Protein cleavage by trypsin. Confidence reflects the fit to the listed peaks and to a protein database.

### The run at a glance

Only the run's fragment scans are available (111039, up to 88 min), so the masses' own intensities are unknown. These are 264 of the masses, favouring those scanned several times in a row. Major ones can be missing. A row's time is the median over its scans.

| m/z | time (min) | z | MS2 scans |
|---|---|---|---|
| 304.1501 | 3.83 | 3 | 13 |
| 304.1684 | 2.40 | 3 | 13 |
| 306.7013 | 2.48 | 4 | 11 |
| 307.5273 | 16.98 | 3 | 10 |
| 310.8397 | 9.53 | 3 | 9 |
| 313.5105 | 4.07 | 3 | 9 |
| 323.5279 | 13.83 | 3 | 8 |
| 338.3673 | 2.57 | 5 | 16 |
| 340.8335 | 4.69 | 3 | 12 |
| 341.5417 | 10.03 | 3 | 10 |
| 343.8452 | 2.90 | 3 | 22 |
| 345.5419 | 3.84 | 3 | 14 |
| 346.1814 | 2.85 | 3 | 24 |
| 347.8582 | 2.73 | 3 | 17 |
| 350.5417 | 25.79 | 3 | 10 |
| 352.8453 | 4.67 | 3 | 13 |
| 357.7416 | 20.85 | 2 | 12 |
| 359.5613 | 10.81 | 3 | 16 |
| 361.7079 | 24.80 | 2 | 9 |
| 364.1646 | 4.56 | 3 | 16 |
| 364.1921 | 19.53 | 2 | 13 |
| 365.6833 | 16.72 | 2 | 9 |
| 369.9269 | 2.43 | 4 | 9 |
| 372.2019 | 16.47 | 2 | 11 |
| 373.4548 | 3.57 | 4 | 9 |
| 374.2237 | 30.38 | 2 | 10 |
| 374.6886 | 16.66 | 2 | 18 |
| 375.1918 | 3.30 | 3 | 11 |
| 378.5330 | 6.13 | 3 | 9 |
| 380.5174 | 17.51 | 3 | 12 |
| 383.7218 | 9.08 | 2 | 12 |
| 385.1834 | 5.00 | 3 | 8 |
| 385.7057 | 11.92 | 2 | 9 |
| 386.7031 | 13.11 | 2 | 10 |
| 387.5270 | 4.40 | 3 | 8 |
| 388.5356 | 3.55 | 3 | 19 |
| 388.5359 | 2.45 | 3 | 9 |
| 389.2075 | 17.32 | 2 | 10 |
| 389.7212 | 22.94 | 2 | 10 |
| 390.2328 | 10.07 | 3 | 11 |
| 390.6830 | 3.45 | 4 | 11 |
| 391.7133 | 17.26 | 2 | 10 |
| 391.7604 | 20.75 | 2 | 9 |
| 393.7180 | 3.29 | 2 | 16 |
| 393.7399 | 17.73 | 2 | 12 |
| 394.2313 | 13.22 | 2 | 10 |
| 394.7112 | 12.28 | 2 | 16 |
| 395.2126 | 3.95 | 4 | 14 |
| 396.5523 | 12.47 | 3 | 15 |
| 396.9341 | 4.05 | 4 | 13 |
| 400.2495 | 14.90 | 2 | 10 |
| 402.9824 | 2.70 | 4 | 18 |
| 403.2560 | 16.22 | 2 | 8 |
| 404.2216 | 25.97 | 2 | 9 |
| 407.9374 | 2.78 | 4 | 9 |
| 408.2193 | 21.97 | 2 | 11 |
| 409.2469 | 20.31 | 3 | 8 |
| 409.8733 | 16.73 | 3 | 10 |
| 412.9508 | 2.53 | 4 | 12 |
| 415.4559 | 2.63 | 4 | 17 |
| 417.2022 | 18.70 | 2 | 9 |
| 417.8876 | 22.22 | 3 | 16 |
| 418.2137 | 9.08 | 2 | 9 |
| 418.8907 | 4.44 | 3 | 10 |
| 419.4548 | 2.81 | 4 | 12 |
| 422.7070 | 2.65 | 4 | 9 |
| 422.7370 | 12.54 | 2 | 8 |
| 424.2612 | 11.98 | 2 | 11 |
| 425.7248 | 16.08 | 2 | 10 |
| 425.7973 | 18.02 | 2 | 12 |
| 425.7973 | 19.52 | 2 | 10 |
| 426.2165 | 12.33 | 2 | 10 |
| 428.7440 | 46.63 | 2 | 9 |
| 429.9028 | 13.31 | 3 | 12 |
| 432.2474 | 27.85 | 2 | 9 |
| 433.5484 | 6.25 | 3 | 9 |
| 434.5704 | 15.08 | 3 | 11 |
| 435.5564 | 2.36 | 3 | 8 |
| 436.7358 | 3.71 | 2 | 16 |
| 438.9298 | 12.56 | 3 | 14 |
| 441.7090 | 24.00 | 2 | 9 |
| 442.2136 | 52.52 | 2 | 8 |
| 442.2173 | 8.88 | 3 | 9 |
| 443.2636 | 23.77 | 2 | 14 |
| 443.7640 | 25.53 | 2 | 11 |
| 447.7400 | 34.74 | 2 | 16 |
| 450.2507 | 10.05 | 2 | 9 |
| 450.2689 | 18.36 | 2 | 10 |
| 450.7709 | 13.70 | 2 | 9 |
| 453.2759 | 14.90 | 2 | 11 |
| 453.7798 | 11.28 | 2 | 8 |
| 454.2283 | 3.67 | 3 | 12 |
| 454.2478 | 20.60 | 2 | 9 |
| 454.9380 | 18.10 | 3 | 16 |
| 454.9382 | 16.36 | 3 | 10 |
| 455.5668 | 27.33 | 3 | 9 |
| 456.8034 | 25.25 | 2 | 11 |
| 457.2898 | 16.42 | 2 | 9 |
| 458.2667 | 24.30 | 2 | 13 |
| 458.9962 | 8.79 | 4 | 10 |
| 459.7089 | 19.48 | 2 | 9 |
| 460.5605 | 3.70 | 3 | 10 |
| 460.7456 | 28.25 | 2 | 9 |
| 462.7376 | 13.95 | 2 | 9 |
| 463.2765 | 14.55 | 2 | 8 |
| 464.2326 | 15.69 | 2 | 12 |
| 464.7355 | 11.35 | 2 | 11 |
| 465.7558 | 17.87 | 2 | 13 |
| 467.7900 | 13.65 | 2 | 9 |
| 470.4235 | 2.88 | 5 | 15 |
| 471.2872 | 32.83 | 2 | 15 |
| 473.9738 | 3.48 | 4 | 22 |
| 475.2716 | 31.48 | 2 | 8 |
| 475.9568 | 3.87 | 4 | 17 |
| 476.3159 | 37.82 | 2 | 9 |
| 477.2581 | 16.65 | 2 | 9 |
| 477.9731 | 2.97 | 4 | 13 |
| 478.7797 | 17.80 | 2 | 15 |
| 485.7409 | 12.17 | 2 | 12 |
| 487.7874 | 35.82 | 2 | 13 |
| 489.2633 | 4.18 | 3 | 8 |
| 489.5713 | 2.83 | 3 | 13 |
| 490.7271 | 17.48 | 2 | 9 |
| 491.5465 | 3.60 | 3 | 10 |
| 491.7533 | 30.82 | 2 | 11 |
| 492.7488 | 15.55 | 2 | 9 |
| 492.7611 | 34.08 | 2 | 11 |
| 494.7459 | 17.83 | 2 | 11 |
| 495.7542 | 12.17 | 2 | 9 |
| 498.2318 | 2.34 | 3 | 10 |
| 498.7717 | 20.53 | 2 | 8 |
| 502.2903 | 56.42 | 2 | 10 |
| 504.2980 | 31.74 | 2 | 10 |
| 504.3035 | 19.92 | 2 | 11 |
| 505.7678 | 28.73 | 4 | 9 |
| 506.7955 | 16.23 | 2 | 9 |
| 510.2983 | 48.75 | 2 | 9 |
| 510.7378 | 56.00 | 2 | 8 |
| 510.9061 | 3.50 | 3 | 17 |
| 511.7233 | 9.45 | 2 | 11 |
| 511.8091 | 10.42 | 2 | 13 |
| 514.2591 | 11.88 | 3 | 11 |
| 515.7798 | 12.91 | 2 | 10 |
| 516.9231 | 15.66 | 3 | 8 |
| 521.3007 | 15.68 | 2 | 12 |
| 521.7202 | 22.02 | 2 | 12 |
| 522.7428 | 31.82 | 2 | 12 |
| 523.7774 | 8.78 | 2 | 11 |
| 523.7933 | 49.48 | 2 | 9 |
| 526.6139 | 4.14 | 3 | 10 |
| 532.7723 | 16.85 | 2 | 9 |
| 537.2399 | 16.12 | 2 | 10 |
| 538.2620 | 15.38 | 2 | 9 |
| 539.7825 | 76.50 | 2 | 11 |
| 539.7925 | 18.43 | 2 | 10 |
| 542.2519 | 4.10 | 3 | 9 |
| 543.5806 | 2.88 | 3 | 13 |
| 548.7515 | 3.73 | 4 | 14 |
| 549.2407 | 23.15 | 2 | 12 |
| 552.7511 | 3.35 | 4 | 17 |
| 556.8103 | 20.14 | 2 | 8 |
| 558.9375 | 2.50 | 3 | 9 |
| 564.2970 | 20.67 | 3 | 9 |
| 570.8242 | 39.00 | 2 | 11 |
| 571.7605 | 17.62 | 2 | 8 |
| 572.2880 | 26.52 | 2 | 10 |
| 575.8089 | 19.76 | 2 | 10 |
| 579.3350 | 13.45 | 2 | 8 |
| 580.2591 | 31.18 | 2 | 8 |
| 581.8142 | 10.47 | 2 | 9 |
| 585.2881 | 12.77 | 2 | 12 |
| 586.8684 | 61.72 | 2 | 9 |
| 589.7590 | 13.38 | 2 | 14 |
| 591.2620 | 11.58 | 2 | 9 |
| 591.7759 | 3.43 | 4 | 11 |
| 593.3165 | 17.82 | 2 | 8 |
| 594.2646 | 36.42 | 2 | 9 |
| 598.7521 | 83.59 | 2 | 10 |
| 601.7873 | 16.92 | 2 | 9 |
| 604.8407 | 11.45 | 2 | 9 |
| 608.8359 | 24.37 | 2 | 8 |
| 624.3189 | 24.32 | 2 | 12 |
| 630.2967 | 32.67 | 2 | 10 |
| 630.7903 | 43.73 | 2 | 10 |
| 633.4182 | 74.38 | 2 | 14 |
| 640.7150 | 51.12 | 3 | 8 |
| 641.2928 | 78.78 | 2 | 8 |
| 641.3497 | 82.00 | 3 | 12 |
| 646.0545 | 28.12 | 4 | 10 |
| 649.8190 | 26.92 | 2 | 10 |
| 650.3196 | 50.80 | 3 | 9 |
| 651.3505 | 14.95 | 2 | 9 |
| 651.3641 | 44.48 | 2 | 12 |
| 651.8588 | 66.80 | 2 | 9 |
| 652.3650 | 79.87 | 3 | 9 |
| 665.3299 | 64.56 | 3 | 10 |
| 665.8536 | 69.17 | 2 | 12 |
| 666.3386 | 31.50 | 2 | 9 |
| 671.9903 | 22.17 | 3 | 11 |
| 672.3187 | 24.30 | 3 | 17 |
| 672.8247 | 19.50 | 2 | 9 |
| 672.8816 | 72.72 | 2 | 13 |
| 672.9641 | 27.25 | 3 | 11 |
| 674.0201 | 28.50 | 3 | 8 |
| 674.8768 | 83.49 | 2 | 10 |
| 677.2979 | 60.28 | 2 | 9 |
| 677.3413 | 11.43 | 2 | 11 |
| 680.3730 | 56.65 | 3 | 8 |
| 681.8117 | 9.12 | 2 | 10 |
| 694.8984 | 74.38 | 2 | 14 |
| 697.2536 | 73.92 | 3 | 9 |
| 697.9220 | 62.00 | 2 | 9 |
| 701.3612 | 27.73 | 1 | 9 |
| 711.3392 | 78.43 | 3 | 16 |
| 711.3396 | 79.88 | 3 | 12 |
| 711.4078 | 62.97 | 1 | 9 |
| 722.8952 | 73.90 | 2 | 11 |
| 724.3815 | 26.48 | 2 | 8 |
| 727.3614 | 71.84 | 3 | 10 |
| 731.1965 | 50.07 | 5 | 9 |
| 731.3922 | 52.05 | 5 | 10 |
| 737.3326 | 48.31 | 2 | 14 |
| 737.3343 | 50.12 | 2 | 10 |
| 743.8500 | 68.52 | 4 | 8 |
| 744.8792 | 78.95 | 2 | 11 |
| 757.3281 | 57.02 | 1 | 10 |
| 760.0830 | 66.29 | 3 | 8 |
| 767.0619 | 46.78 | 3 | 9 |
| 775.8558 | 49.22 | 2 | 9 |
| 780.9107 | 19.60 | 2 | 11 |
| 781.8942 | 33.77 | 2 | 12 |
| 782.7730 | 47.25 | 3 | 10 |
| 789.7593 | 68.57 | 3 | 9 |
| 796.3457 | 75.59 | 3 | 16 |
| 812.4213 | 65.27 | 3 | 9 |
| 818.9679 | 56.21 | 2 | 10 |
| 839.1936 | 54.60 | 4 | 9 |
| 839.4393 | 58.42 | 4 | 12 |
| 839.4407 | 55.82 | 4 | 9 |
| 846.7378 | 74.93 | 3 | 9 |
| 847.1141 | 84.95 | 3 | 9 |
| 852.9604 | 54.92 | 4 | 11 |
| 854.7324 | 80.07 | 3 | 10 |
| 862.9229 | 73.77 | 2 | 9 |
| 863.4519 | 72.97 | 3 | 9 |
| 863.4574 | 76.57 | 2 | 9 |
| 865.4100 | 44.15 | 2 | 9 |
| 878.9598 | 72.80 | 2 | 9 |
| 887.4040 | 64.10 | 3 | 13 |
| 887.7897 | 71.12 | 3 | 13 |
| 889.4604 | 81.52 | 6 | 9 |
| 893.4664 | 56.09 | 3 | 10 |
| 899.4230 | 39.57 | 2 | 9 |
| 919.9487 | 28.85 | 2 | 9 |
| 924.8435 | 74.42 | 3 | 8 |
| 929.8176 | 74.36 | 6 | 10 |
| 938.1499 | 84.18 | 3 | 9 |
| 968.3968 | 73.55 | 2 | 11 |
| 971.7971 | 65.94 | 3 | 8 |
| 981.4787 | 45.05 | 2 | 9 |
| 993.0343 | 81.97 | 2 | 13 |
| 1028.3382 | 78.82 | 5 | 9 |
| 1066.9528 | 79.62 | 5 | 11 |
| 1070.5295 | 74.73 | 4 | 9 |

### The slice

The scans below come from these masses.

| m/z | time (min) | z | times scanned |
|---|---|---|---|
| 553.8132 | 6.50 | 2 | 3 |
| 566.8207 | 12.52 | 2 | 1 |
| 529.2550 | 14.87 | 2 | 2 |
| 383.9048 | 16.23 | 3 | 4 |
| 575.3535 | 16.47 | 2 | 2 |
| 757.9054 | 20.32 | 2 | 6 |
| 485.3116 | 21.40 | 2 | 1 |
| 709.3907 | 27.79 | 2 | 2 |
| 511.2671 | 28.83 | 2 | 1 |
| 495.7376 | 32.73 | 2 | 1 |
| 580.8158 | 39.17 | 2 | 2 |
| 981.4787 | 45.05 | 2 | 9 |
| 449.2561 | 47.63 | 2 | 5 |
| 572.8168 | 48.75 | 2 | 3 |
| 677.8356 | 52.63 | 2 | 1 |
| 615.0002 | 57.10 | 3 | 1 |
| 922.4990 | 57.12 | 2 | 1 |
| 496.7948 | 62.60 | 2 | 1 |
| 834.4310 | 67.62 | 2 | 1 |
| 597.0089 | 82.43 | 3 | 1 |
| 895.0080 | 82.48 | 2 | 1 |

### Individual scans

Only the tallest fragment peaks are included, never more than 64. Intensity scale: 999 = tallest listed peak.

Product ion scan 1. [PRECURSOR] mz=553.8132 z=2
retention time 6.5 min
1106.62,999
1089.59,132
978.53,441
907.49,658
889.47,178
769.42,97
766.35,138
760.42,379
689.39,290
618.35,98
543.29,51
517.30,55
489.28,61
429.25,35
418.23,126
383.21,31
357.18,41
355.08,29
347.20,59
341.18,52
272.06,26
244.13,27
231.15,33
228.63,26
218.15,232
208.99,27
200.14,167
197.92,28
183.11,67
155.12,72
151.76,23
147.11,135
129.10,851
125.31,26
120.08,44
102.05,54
Fragment assignments:
120.08  Imm-F
129.10  y(1)-18
147.11  y(1)
183.11  b(2)-17
200.14  b(2)
218.15  y(2)
244.13  int. AAT
347.20  y(3)
418.23  y(4)
489.28  b(5)
517.30  y(5)
618.35  y(6)
689.39  b(7)
760.42  b(8)
889.47  b(9)
907.49  y(9)
978.53  y(10)
1106.62  parent
ID: KAFAATVAEAK (confidence 99%)

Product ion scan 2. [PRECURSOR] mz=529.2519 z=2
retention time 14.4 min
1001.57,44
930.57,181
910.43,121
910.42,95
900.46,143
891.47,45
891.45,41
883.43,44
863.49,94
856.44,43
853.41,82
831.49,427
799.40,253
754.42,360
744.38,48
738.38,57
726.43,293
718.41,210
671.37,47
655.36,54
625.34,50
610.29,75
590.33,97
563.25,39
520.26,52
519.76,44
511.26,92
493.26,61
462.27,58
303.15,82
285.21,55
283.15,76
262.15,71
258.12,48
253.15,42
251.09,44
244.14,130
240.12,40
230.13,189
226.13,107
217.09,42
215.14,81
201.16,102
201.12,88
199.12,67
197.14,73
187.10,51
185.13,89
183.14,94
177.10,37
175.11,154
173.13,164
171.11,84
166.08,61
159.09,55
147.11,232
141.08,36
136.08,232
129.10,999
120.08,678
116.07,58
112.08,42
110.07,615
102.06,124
Fragment assignments:
120.08  Imm-F
177.10  a(2)
563.25  b(5)
610.29  y(5)
738.38  y(6)
853.41  y(7)
910.43  y(8)
ID: FGDKDFNSK (confidence 85%)

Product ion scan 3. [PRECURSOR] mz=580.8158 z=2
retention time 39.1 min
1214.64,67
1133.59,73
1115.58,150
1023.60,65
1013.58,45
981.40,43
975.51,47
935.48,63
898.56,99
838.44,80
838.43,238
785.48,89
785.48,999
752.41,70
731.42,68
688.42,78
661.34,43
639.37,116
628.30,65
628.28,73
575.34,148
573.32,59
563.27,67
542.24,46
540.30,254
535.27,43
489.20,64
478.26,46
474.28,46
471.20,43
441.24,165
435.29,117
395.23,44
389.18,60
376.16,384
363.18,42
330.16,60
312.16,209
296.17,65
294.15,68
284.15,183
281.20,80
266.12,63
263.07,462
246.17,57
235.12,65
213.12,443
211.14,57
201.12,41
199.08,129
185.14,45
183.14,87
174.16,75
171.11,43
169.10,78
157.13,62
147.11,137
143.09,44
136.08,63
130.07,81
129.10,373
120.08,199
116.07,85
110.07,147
Fragment assignments:
129.10  y(1)-18
147.11  y(1)
263.07  b(2)
312.16  b(3)-64
330.16  int. TEV
376.16  b(3)
441.24  int. PITE
540.30  int. PITEV
575.34  y(5)
639.37  int. PITEVV
688.42  y(6)
785.48  y(7)
898.56  y(8)
1013.58  y(9)
ID: M[Oxidation]DLPITEVVK (confidence 99%)

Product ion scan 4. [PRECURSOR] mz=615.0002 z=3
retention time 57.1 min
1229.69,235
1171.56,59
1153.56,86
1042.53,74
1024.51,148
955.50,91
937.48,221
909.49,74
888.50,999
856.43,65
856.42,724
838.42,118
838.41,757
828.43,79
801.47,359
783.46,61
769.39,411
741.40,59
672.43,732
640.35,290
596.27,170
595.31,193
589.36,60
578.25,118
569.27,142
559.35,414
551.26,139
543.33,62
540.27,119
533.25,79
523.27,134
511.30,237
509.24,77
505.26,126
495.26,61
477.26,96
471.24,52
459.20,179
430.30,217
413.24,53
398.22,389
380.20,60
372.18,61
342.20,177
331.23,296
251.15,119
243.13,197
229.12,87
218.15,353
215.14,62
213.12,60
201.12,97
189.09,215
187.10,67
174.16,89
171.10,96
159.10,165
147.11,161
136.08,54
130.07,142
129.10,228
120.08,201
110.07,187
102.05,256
Fragment assignments:
102.05  Imm-E
110.07  Imm-H
120.08  Imm-F
147.11  y(1)
201.12  y(2)-17
215.14  int. LE-28
229.12  int. EV
243.13  int. LE
251.15  int. IH
331.23  y(3)
342.20  int. LEV
372.18  int. LEE
398.22  b(3)
413.24  int. EVLA
430.30  y(4)
471.24  int. ELEV
509.24  int. HLEE
511.30  b(4)
559.35  y(5)
640.35  b(5)
672.43  y(6)
741.40  a(6)
769.39  b(6)
783.46  y(7)-18
801.47  y(7)
828.43  a(7)
838.41  b(7)-18
856.42  b(7)
888.50  y(8)
937.48  b(8)-18
955.50  b(8)
1024.51  b(9)-18
1042.53  b(9)
1153.56  b(10)-18
1171.56  b(10)
ID: FIHLEESVSELEVLAK (confidence 99%)

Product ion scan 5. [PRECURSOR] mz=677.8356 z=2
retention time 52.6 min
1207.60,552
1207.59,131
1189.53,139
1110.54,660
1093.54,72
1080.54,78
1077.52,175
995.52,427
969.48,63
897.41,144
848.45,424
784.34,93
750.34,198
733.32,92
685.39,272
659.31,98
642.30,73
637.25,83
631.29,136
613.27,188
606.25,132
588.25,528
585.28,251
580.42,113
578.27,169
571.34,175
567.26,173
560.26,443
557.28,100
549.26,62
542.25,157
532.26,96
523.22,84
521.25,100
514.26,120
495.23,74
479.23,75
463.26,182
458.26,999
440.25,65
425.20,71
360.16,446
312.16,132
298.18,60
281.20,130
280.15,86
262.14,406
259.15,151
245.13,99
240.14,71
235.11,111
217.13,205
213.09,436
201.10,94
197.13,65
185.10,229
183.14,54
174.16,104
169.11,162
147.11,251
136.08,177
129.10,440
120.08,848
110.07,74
Fragment assignments:
120.08  Imm-F
136.08  Imm-Y
147.11  y(1)
197.13  int. PV
213.09  int. PD
217.13  a(2)
245.13  b(2)
262.14  y(2)
312.16  int. PVD
360.16  b(3)
440.25  y(4)-18
458.26  y(4)
523.22  int. PDFY
571.34  y(5)
685.39  y(6)
750.34  int. PDFYNL
784.34  b(6)
848.45  y(7)
897.41  b(7)
995.52  y(8)
1093.54  b(9)
1110.54  y(9)
1207.60  y(10)
ID: FPDFYNLPVDK (confidence 99%)

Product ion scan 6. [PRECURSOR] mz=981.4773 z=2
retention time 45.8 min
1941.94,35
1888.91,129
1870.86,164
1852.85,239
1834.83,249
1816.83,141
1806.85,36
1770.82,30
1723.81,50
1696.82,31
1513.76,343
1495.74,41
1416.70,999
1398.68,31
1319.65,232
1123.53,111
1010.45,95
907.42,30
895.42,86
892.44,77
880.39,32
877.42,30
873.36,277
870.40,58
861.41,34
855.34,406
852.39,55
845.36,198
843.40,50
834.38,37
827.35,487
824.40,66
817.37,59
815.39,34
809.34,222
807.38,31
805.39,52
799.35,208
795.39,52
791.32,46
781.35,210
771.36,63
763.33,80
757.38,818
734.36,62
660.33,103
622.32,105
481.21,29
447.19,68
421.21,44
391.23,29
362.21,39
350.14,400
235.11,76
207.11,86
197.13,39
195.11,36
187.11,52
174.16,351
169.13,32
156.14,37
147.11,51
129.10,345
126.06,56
Fragment assignments:
129.10  y(1)-18
195.11  int. PP
197.13  int. VP
207.11  a(2)
235.11  b(2)
350.14  b(3)
362.21  y(3)
391.23  int. VPPP
622.32  y(5)
660.33  y(12)^2
757.38  y(14)^2
895.42  y(8)
1010.45  y(9)
1123.53  y(10)
1319.65  y(12)
1398.68  y(13)-18
1416.70  y(13)
1495.74  y(14)-18
1513.76  y(14)
ID: SFDVPPPVIDDASPYSQK (confidence 99%)

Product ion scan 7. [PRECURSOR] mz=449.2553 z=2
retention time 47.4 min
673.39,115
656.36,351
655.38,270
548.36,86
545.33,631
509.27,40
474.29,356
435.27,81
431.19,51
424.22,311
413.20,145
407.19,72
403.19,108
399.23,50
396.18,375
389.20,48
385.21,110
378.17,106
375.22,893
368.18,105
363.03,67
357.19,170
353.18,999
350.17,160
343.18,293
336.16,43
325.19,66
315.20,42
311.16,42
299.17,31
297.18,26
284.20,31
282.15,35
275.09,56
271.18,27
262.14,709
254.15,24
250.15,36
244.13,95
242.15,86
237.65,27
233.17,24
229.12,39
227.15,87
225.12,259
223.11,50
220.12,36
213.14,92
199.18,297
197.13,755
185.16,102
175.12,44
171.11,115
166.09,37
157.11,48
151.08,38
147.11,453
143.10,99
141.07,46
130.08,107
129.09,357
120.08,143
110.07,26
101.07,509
Fragment assignments:
101.07  Imm-Q
147.11  y(1)
171.11  int. AV
197.13  a(2)
225.12  b(2)
229.12  int. LD
237.65  y(4)^2
242.15  int. LQ
262.14  y(2)
284.20  int. AVL
299.17  int. QAV
325.19  a(3)
336.16  b(3)-17
353.18  b(3)
375.22  y(3)
399.23  int. AVLD
407.19  b(4)-17
424.22  b(4)
474.29  y(4)
545.33  y(5)
655.38  y(6)-18
656.36  y(6)-17
673.39  y(6)
ID: [Gln->pyro-Glu]-QLQAVLDK (confidence 99%)

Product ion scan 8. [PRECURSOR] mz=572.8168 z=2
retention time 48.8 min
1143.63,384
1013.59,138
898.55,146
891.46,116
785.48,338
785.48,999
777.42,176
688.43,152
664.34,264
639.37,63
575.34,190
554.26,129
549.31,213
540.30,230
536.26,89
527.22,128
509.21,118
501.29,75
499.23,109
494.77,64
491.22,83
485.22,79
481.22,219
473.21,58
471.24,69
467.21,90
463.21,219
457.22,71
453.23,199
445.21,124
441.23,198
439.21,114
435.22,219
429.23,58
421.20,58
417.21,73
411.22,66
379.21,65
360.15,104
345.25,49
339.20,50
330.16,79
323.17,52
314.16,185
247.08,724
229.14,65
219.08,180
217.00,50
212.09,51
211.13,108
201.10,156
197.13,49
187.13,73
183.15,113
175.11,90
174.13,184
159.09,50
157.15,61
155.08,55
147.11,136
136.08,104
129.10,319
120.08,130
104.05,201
Against scan 3, this peptide measures about 16.00 Da lighter. Recurring here: that scan's y(1), y(5), y(6), y(7), y(8) and y(9). Moved by the same mass: that scan's b(2) to 247.08.
Fragment assignments:
104.05  Imm-M
129.10  y(1)-18
147.11  y(1)
219.08  a(2)
247.08  b(2)
330.16  int. TEV
345.25  y(3)
439.21  b(4)-18
441.23  int. PITE
540.30  int. PITEV
575.34  y(5)
639.37  int. PITEVV
688.43  y(6)
785.48  y(7)
898.55  y(8)
1013.59  y(9)
ID: MDLPITEVVK (confidence 99%)

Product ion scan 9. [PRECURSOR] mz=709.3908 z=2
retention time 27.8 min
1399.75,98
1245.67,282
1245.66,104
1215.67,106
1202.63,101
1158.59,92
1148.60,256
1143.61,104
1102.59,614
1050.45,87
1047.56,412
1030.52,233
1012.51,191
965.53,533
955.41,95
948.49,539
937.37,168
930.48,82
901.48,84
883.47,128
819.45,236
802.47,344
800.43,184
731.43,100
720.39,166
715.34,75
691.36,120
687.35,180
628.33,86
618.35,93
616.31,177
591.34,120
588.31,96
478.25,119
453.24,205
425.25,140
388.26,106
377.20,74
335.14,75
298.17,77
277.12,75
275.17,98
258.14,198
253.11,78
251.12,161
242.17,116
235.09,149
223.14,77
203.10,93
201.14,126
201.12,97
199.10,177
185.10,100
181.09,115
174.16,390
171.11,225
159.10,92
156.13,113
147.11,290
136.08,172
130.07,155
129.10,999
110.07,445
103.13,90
Fragment assignments:
110.07  Imm-H
129.10  y(1)-18
136.08  Imm-Y
203.10  b(2)
258.14  y(2)-17
275.17  y(2)
298.17  b(3)-18
388.26  y(3)
425.25  a(4)
453.24  b(4)
616.31  b(5)
618.35  y(5)
687.35  b(6)
731.43  y(6)
800.43  b(7)
802.47  y(7)
883.47  b(8)-18
901.48  b(8)
965.53  y(8)
1012.51  b(9)-18
1030.52  b(9)
1102.59  y(9)
1143.61  b(10)
1215.67  y(10)
ID: TTLHYALTELQK (confidence 99%)

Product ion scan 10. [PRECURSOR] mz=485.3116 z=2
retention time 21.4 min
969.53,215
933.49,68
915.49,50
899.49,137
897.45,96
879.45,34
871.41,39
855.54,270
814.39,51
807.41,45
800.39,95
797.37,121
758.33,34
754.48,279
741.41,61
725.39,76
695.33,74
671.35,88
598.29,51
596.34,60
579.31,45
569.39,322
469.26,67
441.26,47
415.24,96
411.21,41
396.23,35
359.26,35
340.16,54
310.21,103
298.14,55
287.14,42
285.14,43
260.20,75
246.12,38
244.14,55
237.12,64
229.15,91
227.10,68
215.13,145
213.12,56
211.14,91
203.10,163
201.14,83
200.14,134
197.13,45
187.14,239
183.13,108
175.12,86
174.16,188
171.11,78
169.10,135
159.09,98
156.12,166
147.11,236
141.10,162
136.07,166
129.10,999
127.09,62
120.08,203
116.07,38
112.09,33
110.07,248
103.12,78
Fragment assignments:
129.10  y(1)-18
197.13  b(2)-18
215.13  b(2)
260.20  y(2)
359.26  y(3)
569.39  y(5)
754.48  y(7)
855.54  y(8)
ID: ITGQPLVLK as its M+1 isotope (confidence 99%)

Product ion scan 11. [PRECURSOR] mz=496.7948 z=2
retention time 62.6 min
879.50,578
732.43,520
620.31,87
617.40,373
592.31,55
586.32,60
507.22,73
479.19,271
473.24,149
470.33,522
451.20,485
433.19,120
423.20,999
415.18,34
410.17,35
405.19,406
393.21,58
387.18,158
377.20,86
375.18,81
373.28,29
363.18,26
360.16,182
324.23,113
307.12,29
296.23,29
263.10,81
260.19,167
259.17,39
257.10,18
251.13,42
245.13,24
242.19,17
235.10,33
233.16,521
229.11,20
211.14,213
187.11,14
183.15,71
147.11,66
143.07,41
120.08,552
Fragment assignments:
120.08  Imm-F
147.11  y(1)
242.19  y(2)-18
260.19  y(2)
324.23  int. PLI
360.16  int. DFP
373.28  y(3)
410.17  int. FDF
470.33  y(4)
473.24  int. DFPL
507.22  int. FDFP
592.31  a(5)
617.40  y(5)
620.31  b(5)
732.43  y(6)
879.50  y(7)
ID: IFDFPLIK (confidence 99%)

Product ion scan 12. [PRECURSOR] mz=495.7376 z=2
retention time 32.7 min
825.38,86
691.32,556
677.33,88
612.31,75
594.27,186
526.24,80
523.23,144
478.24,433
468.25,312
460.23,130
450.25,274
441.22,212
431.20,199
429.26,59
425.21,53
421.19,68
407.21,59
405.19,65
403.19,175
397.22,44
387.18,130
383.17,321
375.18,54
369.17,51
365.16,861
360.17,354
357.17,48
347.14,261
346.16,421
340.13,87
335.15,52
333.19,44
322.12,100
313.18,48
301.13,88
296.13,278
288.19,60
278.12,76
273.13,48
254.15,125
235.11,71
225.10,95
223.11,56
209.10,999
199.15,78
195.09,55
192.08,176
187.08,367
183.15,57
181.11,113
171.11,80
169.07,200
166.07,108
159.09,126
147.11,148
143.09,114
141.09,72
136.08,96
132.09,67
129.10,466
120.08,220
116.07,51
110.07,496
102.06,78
Fragment assignments:
102.06  a(1)
110.07  Imm-H
120.08  Imm-F
136.08  Imm-Y
223.11  y(2)
346.16  y(6)^2
360.17  y(3)
468.25  b(5)
523.23  y(4)
526.24  int. PAYHG
594.27  y(5)
691.32  y(6)
825.38  b(8)
ID: EGIPAYHGF (confidence 99%)

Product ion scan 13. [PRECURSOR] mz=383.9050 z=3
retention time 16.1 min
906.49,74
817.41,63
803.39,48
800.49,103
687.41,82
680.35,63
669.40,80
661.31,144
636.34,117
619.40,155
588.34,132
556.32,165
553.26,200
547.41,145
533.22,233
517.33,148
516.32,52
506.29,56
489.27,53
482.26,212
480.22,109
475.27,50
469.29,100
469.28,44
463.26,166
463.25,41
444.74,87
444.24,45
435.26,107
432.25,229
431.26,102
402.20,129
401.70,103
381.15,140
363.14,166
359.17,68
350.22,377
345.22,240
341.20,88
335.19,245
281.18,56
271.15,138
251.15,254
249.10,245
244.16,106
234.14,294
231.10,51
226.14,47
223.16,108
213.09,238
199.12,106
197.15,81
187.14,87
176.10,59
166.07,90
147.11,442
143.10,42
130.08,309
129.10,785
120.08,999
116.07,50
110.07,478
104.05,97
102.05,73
Fragment assignments:
110.07  Imm-H
116.07  y(2)-17^2
129.10  y(1)-18
147.11  y(1)
345.22  y(3)
350.22  b(3)
432.25  y(4)
469.28  y(9)^2
588.34  y(6)
619.40  b(6)
687.41  y(7)
800.49  y(8)
ID: VLHIVGVSPTK (confidence 99%)
Probably co-isolated: EHNVKPDILFTSK (4+), giving y(2) 234.14, y(3) 335.19, b(3) 381.15, b(4) 480.22, y(4) 482.26

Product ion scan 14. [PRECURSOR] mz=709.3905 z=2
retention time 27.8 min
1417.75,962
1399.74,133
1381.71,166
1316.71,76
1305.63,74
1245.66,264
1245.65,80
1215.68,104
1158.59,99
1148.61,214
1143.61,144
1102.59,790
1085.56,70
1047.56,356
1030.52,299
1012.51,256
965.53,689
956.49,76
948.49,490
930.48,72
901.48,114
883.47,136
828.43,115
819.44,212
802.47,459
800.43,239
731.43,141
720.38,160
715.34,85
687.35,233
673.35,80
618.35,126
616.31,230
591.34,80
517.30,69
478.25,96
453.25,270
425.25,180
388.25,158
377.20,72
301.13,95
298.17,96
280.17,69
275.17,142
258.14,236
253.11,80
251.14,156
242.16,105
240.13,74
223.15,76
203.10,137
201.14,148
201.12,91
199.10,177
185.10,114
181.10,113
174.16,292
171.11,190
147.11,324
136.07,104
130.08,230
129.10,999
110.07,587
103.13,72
The same precursor as scan 9 and at about the same time. Recurring here: that scan's b(10), y(2), y(5), y(6), y(7), y(8), y(9) and y(10).
Fragment assignments:
110.07  Imm-H
129.10  y(1)-18
136.07  Imm-Y
147.11  y(1)
203.10  b(2)
258.14  y(2)-17
275.17  y(2)
298.17  b(3)-18
301.13  int. HY
425.25  a(4)
453.25  b(4)
517.30  y(4)
616.31  b(5)
618.35  y(5)
687.35  b(6)
731.43  y(6)
800.43  b(7)
802.47  y(7)
883.47  b(8)-18
901.48  b(8)
965.53  y(8)
1012.51  b(9)-18
1030.52  b(9)
1085.56  y(9)-17
1102.59  y(9)
1143.61  b(10)
1215.68  y(10)
ID: TTLHYALTELQK (confidence 99%)

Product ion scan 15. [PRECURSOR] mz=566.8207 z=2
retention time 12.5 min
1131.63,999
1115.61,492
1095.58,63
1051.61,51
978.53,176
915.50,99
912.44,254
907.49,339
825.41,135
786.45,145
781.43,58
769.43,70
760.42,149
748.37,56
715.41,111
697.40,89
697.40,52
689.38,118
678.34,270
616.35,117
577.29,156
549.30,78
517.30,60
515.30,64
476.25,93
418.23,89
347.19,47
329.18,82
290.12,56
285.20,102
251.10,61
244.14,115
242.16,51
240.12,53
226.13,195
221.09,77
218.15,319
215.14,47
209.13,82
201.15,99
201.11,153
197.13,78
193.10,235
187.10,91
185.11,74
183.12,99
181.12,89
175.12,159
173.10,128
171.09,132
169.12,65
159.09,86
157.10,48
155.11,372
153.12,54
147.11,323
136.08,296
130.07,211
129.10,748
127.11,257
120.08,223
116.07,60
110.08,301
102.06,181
Against scan 1, this peptide measures about 26.01 Da heavier. Recurring here: scan 1's y(2), y(3), y(4), y(5), y(9) and y(10). Moved by the same mass: that scan's b(5) to 515.30, b(7) to 715.41, b(8) to 786.45, b(9) to 915.50.
Fragment assignments:
102.06  Imm-E
120.08  Imm-F
209.13  b(2)-17
218.15  y(2)
329.18  y(3)-18
347.19  y(3)
418.23  y(4)
515.30  b(5)
517.30  y(5)
616.35  b(6)
689.38  y(7)
697.40  b(7)-18
715.41  b(7)
760.42  y(8)
769.43  b(8)-17
786.45  b(8)
907.49  y(9)
915.50  b(9)
978.53  y(10)
ID: [Delta:H(2)C(2)]-KAFAATVAEAK (confidence 90%)

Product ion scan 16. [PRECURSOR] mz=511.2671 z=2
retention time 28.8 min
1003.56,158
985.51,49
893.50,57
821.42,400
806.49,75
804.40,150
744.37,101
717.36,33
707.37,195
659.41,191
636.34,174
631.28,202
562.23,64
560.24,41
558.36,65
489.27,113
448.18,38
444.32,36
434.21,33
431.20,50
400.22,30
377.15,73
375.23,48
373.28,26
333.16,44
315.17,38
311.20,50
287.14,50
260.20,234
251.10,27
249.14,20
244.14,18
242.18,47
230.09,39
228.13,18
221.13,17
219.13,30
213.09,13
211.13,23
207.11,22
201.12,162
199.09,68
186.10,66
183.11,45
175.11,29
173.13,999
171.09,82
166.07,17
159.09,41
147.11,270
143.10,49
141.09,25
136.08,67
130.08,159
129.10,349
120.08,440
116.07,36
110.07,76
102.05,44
Fragment assignments:
120.08  Imm-F
147.11  y(1)
173.13  a(2)
183.11  b(2)-18
201.12  b(2)
228.13  int. LN
260.20  y(2)
315.17  b(3)
333.16  int. NAF
375.23  y(3)
377.15  int. FND
448.18  int. AFND
489.27  y(4)
636.34  y(5)
707.37  y(6)
821.42  y(7)
ID: SLNAFNDLK (confidence 99%)

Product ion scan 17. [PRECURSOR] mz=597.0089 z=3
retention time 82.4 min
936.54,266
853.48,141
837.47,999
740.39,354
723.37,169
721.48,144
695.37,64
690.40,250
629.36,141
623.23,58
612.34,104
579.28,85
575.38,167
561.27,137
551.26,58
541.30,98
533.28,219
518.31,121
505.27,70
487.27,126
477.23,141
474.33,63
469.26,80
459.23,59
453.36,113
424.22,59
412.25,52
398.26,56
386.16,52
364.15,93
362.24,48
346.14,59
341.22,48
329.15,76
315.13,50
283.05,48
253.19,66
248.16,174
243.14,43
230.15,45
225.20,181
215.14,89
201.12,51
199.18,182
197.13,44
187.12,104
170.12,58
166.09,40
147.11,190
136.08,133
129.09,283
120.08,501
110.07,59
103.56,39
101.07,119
Fragment assignments:
101.07  Imm-Q
120.08  Imm-F
147.11  y(1)
199.18  a(2)
215.14  int. TL
230.15  y(2)-18
248.16  y(2)
315.13  int. GQE
329.15  int. QEA
346.14  int. FDT-18
364.15  int. FDT
412.25  b(4)
474.33  y(4)
477.23  int. FDTL
541.30  b(5)
575.38  y(5)
612.34  b(6)
690.40  y(6)
723.37  b(7)-17
740.39  b(7)
837.47  y(7)
853.48  b(8)
936.54  y(8)
ID: LLGQEAQLVFDTLITK (confidence 99%)

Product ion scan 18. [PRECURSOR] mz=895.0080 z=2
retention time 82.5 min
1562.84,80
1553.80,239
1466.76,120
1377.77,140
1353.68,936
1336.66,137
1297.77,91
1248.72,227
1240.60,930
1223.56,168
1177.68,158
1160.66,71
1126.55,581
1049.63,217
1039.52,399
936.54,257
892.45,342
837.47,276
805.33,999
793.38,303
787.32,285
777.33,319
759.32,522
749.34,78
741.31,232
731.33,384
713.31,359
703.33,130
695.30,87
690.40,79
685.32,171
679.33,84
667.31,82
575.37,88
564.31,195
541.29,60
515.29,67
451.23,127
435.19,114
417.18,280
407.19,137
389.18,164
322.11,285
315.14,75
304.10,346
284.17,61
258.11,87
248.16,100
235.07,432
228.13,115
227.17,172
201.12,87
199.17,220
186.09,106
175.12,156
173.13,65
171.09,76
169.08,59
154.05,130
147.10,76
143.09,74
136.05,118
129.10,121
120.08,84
Same neutral mass as scan 17, in a different charge state and at about the same time. Shared peaks include scan 17's b(5), y(2), y(5), y(6), y(7) and y(8).
Fragment assignments:
120.08  Imm-F
227.17  b(2)
248.16  y(2)
541.29  b(5)
575.37  y(5)
690.40  y(6)
837.47  y(7)
936.54  y(8)
1049.63  y(9)
1160.66  y(10)-17
1177.68  y(10)
1248.72  y(11)
1377.77  y(12)
1562.84  y(14)
ID: LLGQEAQLVFDTLITK (confidence 90%)

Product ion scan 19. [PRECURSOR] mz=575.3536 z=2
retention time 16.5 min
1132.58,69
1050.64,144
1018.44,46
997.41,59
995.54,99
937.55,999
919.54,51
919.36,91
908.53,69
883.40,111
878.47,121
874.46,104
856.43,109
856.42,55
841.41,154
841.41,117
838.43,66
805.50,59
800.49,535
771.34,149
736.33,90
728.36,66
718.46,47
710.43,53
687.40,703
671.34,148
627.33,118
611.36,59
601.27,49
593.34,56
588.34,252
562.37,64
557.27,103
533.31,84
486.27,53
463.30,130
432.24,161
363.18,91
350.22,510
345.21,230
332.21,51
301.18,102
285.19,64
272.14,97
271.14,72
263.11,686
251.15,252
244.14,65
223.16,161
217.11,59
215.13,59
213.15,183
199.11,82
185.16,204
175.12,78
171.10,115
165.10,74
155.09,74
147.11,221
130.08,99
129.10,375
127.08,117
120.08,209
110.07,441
Same neutral mass as scan 13, at another charge and at about the same time. The peaks in common include that scan's b(3), y(3), y(4), y(6), y(7) and y(8).
Fragment assignments:
110.07  Imm-H
332.21  b(3)-18
345.21  y(3)
350.22  b(3)
432.24  y(4)
463.30  b(4)
562.37  b(5)
588.34  y(6)
687.40  y(7)
718.46  b(7)
800.49  y(8)
805.50  b(8)
919.54  y(9)-18
937.55  y(9)
1050.64  y(10)
ID: VLHIVGVSPTK (confidence 99%)

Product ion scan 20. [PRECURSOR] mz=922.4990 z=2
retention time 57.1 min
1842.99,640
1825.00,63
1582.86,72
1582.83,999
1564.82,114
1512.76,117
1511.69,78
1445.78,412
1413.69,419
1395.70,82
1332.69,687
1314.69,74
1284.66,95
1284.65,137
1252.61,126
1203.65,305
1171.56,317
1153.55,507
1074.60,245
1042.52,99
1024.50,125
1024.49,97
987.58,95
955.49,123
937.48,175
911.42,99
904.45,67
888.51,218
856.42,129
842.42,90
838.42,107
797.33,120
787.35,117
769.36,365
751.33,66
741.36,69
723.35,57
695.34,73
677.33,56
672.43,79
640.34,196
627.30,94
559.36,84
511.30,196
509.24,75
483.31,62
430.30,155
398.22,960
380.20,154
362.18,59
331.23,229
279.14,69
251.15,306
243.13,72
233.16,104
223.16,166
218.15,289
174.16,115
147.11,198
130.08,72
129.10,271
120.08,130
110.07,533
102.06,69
Fragment assignments:
102.06  Imm-E
110.07  Imm-H
120.08  Imm-F
129.10  y(1)-18
130.08  y(1)-17
147.11  y(1)
218.15  y(2)
223.16  int. IH-28
233.16  a(2)
243.13  int. LE
251.15  int. IH
331.23  y(3)
380.20  b(3)-18
398.22  b(3)
430.30  y(4)
483.31  a(4)
509.24  int. HLEE
511.30  b(4)
640.34  b(5)
672.43  y(6)
856.42  b(7)
888.51  y(8)
937.48  b(8)-18
955.49  b(8)
987.58  y(9)
1042.52  b(9)
1074.60  y(10)
1153.55  b(10)-18
1171.56  b(10)
1203.65  y(11)
1284.65  b(11)
1314.69  y(12)-18
1332.69  y(12)
1413.69  b(12)
1445.78  y(13)
1512.76  b(13)
1564.82  y(14)-18
1582.83  y(14)
1842.99  parent
ID: FIHLEESVSELEVLAK as its M+1 isotope (confidence 99%)

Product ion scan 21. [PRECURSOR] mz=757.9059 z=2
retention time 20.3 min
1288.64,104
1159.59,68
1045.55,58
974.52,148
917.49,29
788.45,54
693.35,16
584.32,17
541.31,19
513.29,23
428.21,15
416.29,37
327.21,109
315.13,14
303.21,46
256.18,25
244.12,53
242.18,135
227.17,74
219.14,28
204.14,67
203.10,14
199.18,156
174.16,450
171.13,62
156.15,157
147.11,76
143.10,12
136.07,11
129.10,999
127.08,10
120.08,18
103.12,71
Fragment assignments:
129.10  y(1)-18
147.11  y(1)
199.18  a(2)
204.14  y(2)
227.17  b(2)
303.21  y(3)
315.13  int. ENA
416.29  y(4)
788.45  y(8)
917.49  y(9)
974.52  y(10)
1045.55  y(11)
1159.59  y(12)
1288.64  y(13)
ID: IIENAGEEGSVIVGK (confidence 99%)

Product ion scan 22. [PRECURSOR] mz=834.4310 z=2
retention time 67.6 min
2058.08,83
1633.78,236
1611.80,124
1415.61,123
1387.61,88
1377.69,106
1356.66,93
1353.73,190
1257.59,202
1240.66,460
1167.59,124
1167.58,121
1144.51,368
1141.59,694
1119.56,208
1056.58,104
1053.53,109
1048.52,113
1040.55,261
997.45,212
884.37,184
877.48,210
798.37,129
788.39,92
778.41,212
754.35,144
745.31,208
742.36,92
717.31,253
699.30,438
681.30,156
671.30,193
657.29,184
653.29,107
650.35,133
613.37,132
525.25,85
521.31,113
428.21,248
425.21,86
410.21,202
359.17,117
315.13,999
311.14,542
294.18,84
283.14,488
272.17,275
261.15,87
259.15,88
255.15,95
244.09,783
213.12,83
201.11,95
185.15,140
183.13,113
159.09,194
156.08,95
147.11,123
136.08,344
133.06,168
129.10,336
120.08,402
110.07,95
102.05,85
Fragment assignments: none made
ID: no reliable match

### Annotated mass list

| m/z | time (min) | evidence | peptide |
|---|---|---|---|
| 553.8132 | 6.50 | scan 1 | KAFAATVAEAK |
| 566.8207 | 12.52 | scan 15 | [Delta:H(2)C(2)]-KAFAATVAEAK |
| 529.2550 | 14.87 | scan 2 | FGDKDFNSK |
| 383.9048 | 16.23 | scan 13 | VLHIVGVSPTK |
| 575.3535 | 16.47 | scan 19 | VLHIVGVSPTK |
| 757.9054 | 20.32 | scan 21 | IIENAGEEGSVIVGK |
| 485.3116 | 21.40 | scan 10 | ITGQPLVLK as its M+1 isotope |
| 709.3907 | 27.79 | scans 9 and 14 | TTLHYALTELQK |
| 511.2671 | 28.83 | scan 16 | SLNAFNDLK |
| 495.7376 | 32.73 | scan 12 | EGIPAYHGF |
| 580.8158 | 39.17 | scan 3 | M[Oxidation]DLPITEVVK |
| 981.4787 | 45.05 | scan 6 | SFDVPPPVIDDASPYSQK |
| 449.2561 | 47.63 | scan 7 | [Gln->pyro-Glu]-QLQAVLDK |
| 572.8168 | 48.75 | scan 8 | MDLPITEVVK |
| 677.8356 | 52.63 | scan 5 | FPDFYNLPVDK |
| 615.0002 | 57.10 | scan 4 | FIHLEESVSELEVLAK |
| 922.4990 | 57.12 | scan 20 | FIHLEESVSELEVLAK as its M+1 isotope |
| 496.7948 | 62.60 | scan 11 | IFDFPLIK |
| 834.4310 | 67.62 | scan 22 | not assigned |
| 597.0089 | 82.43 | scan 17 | LLGQEAQLVFDTLITK |
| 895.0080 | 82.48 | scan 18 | LLGQEAQLVFDTLITK |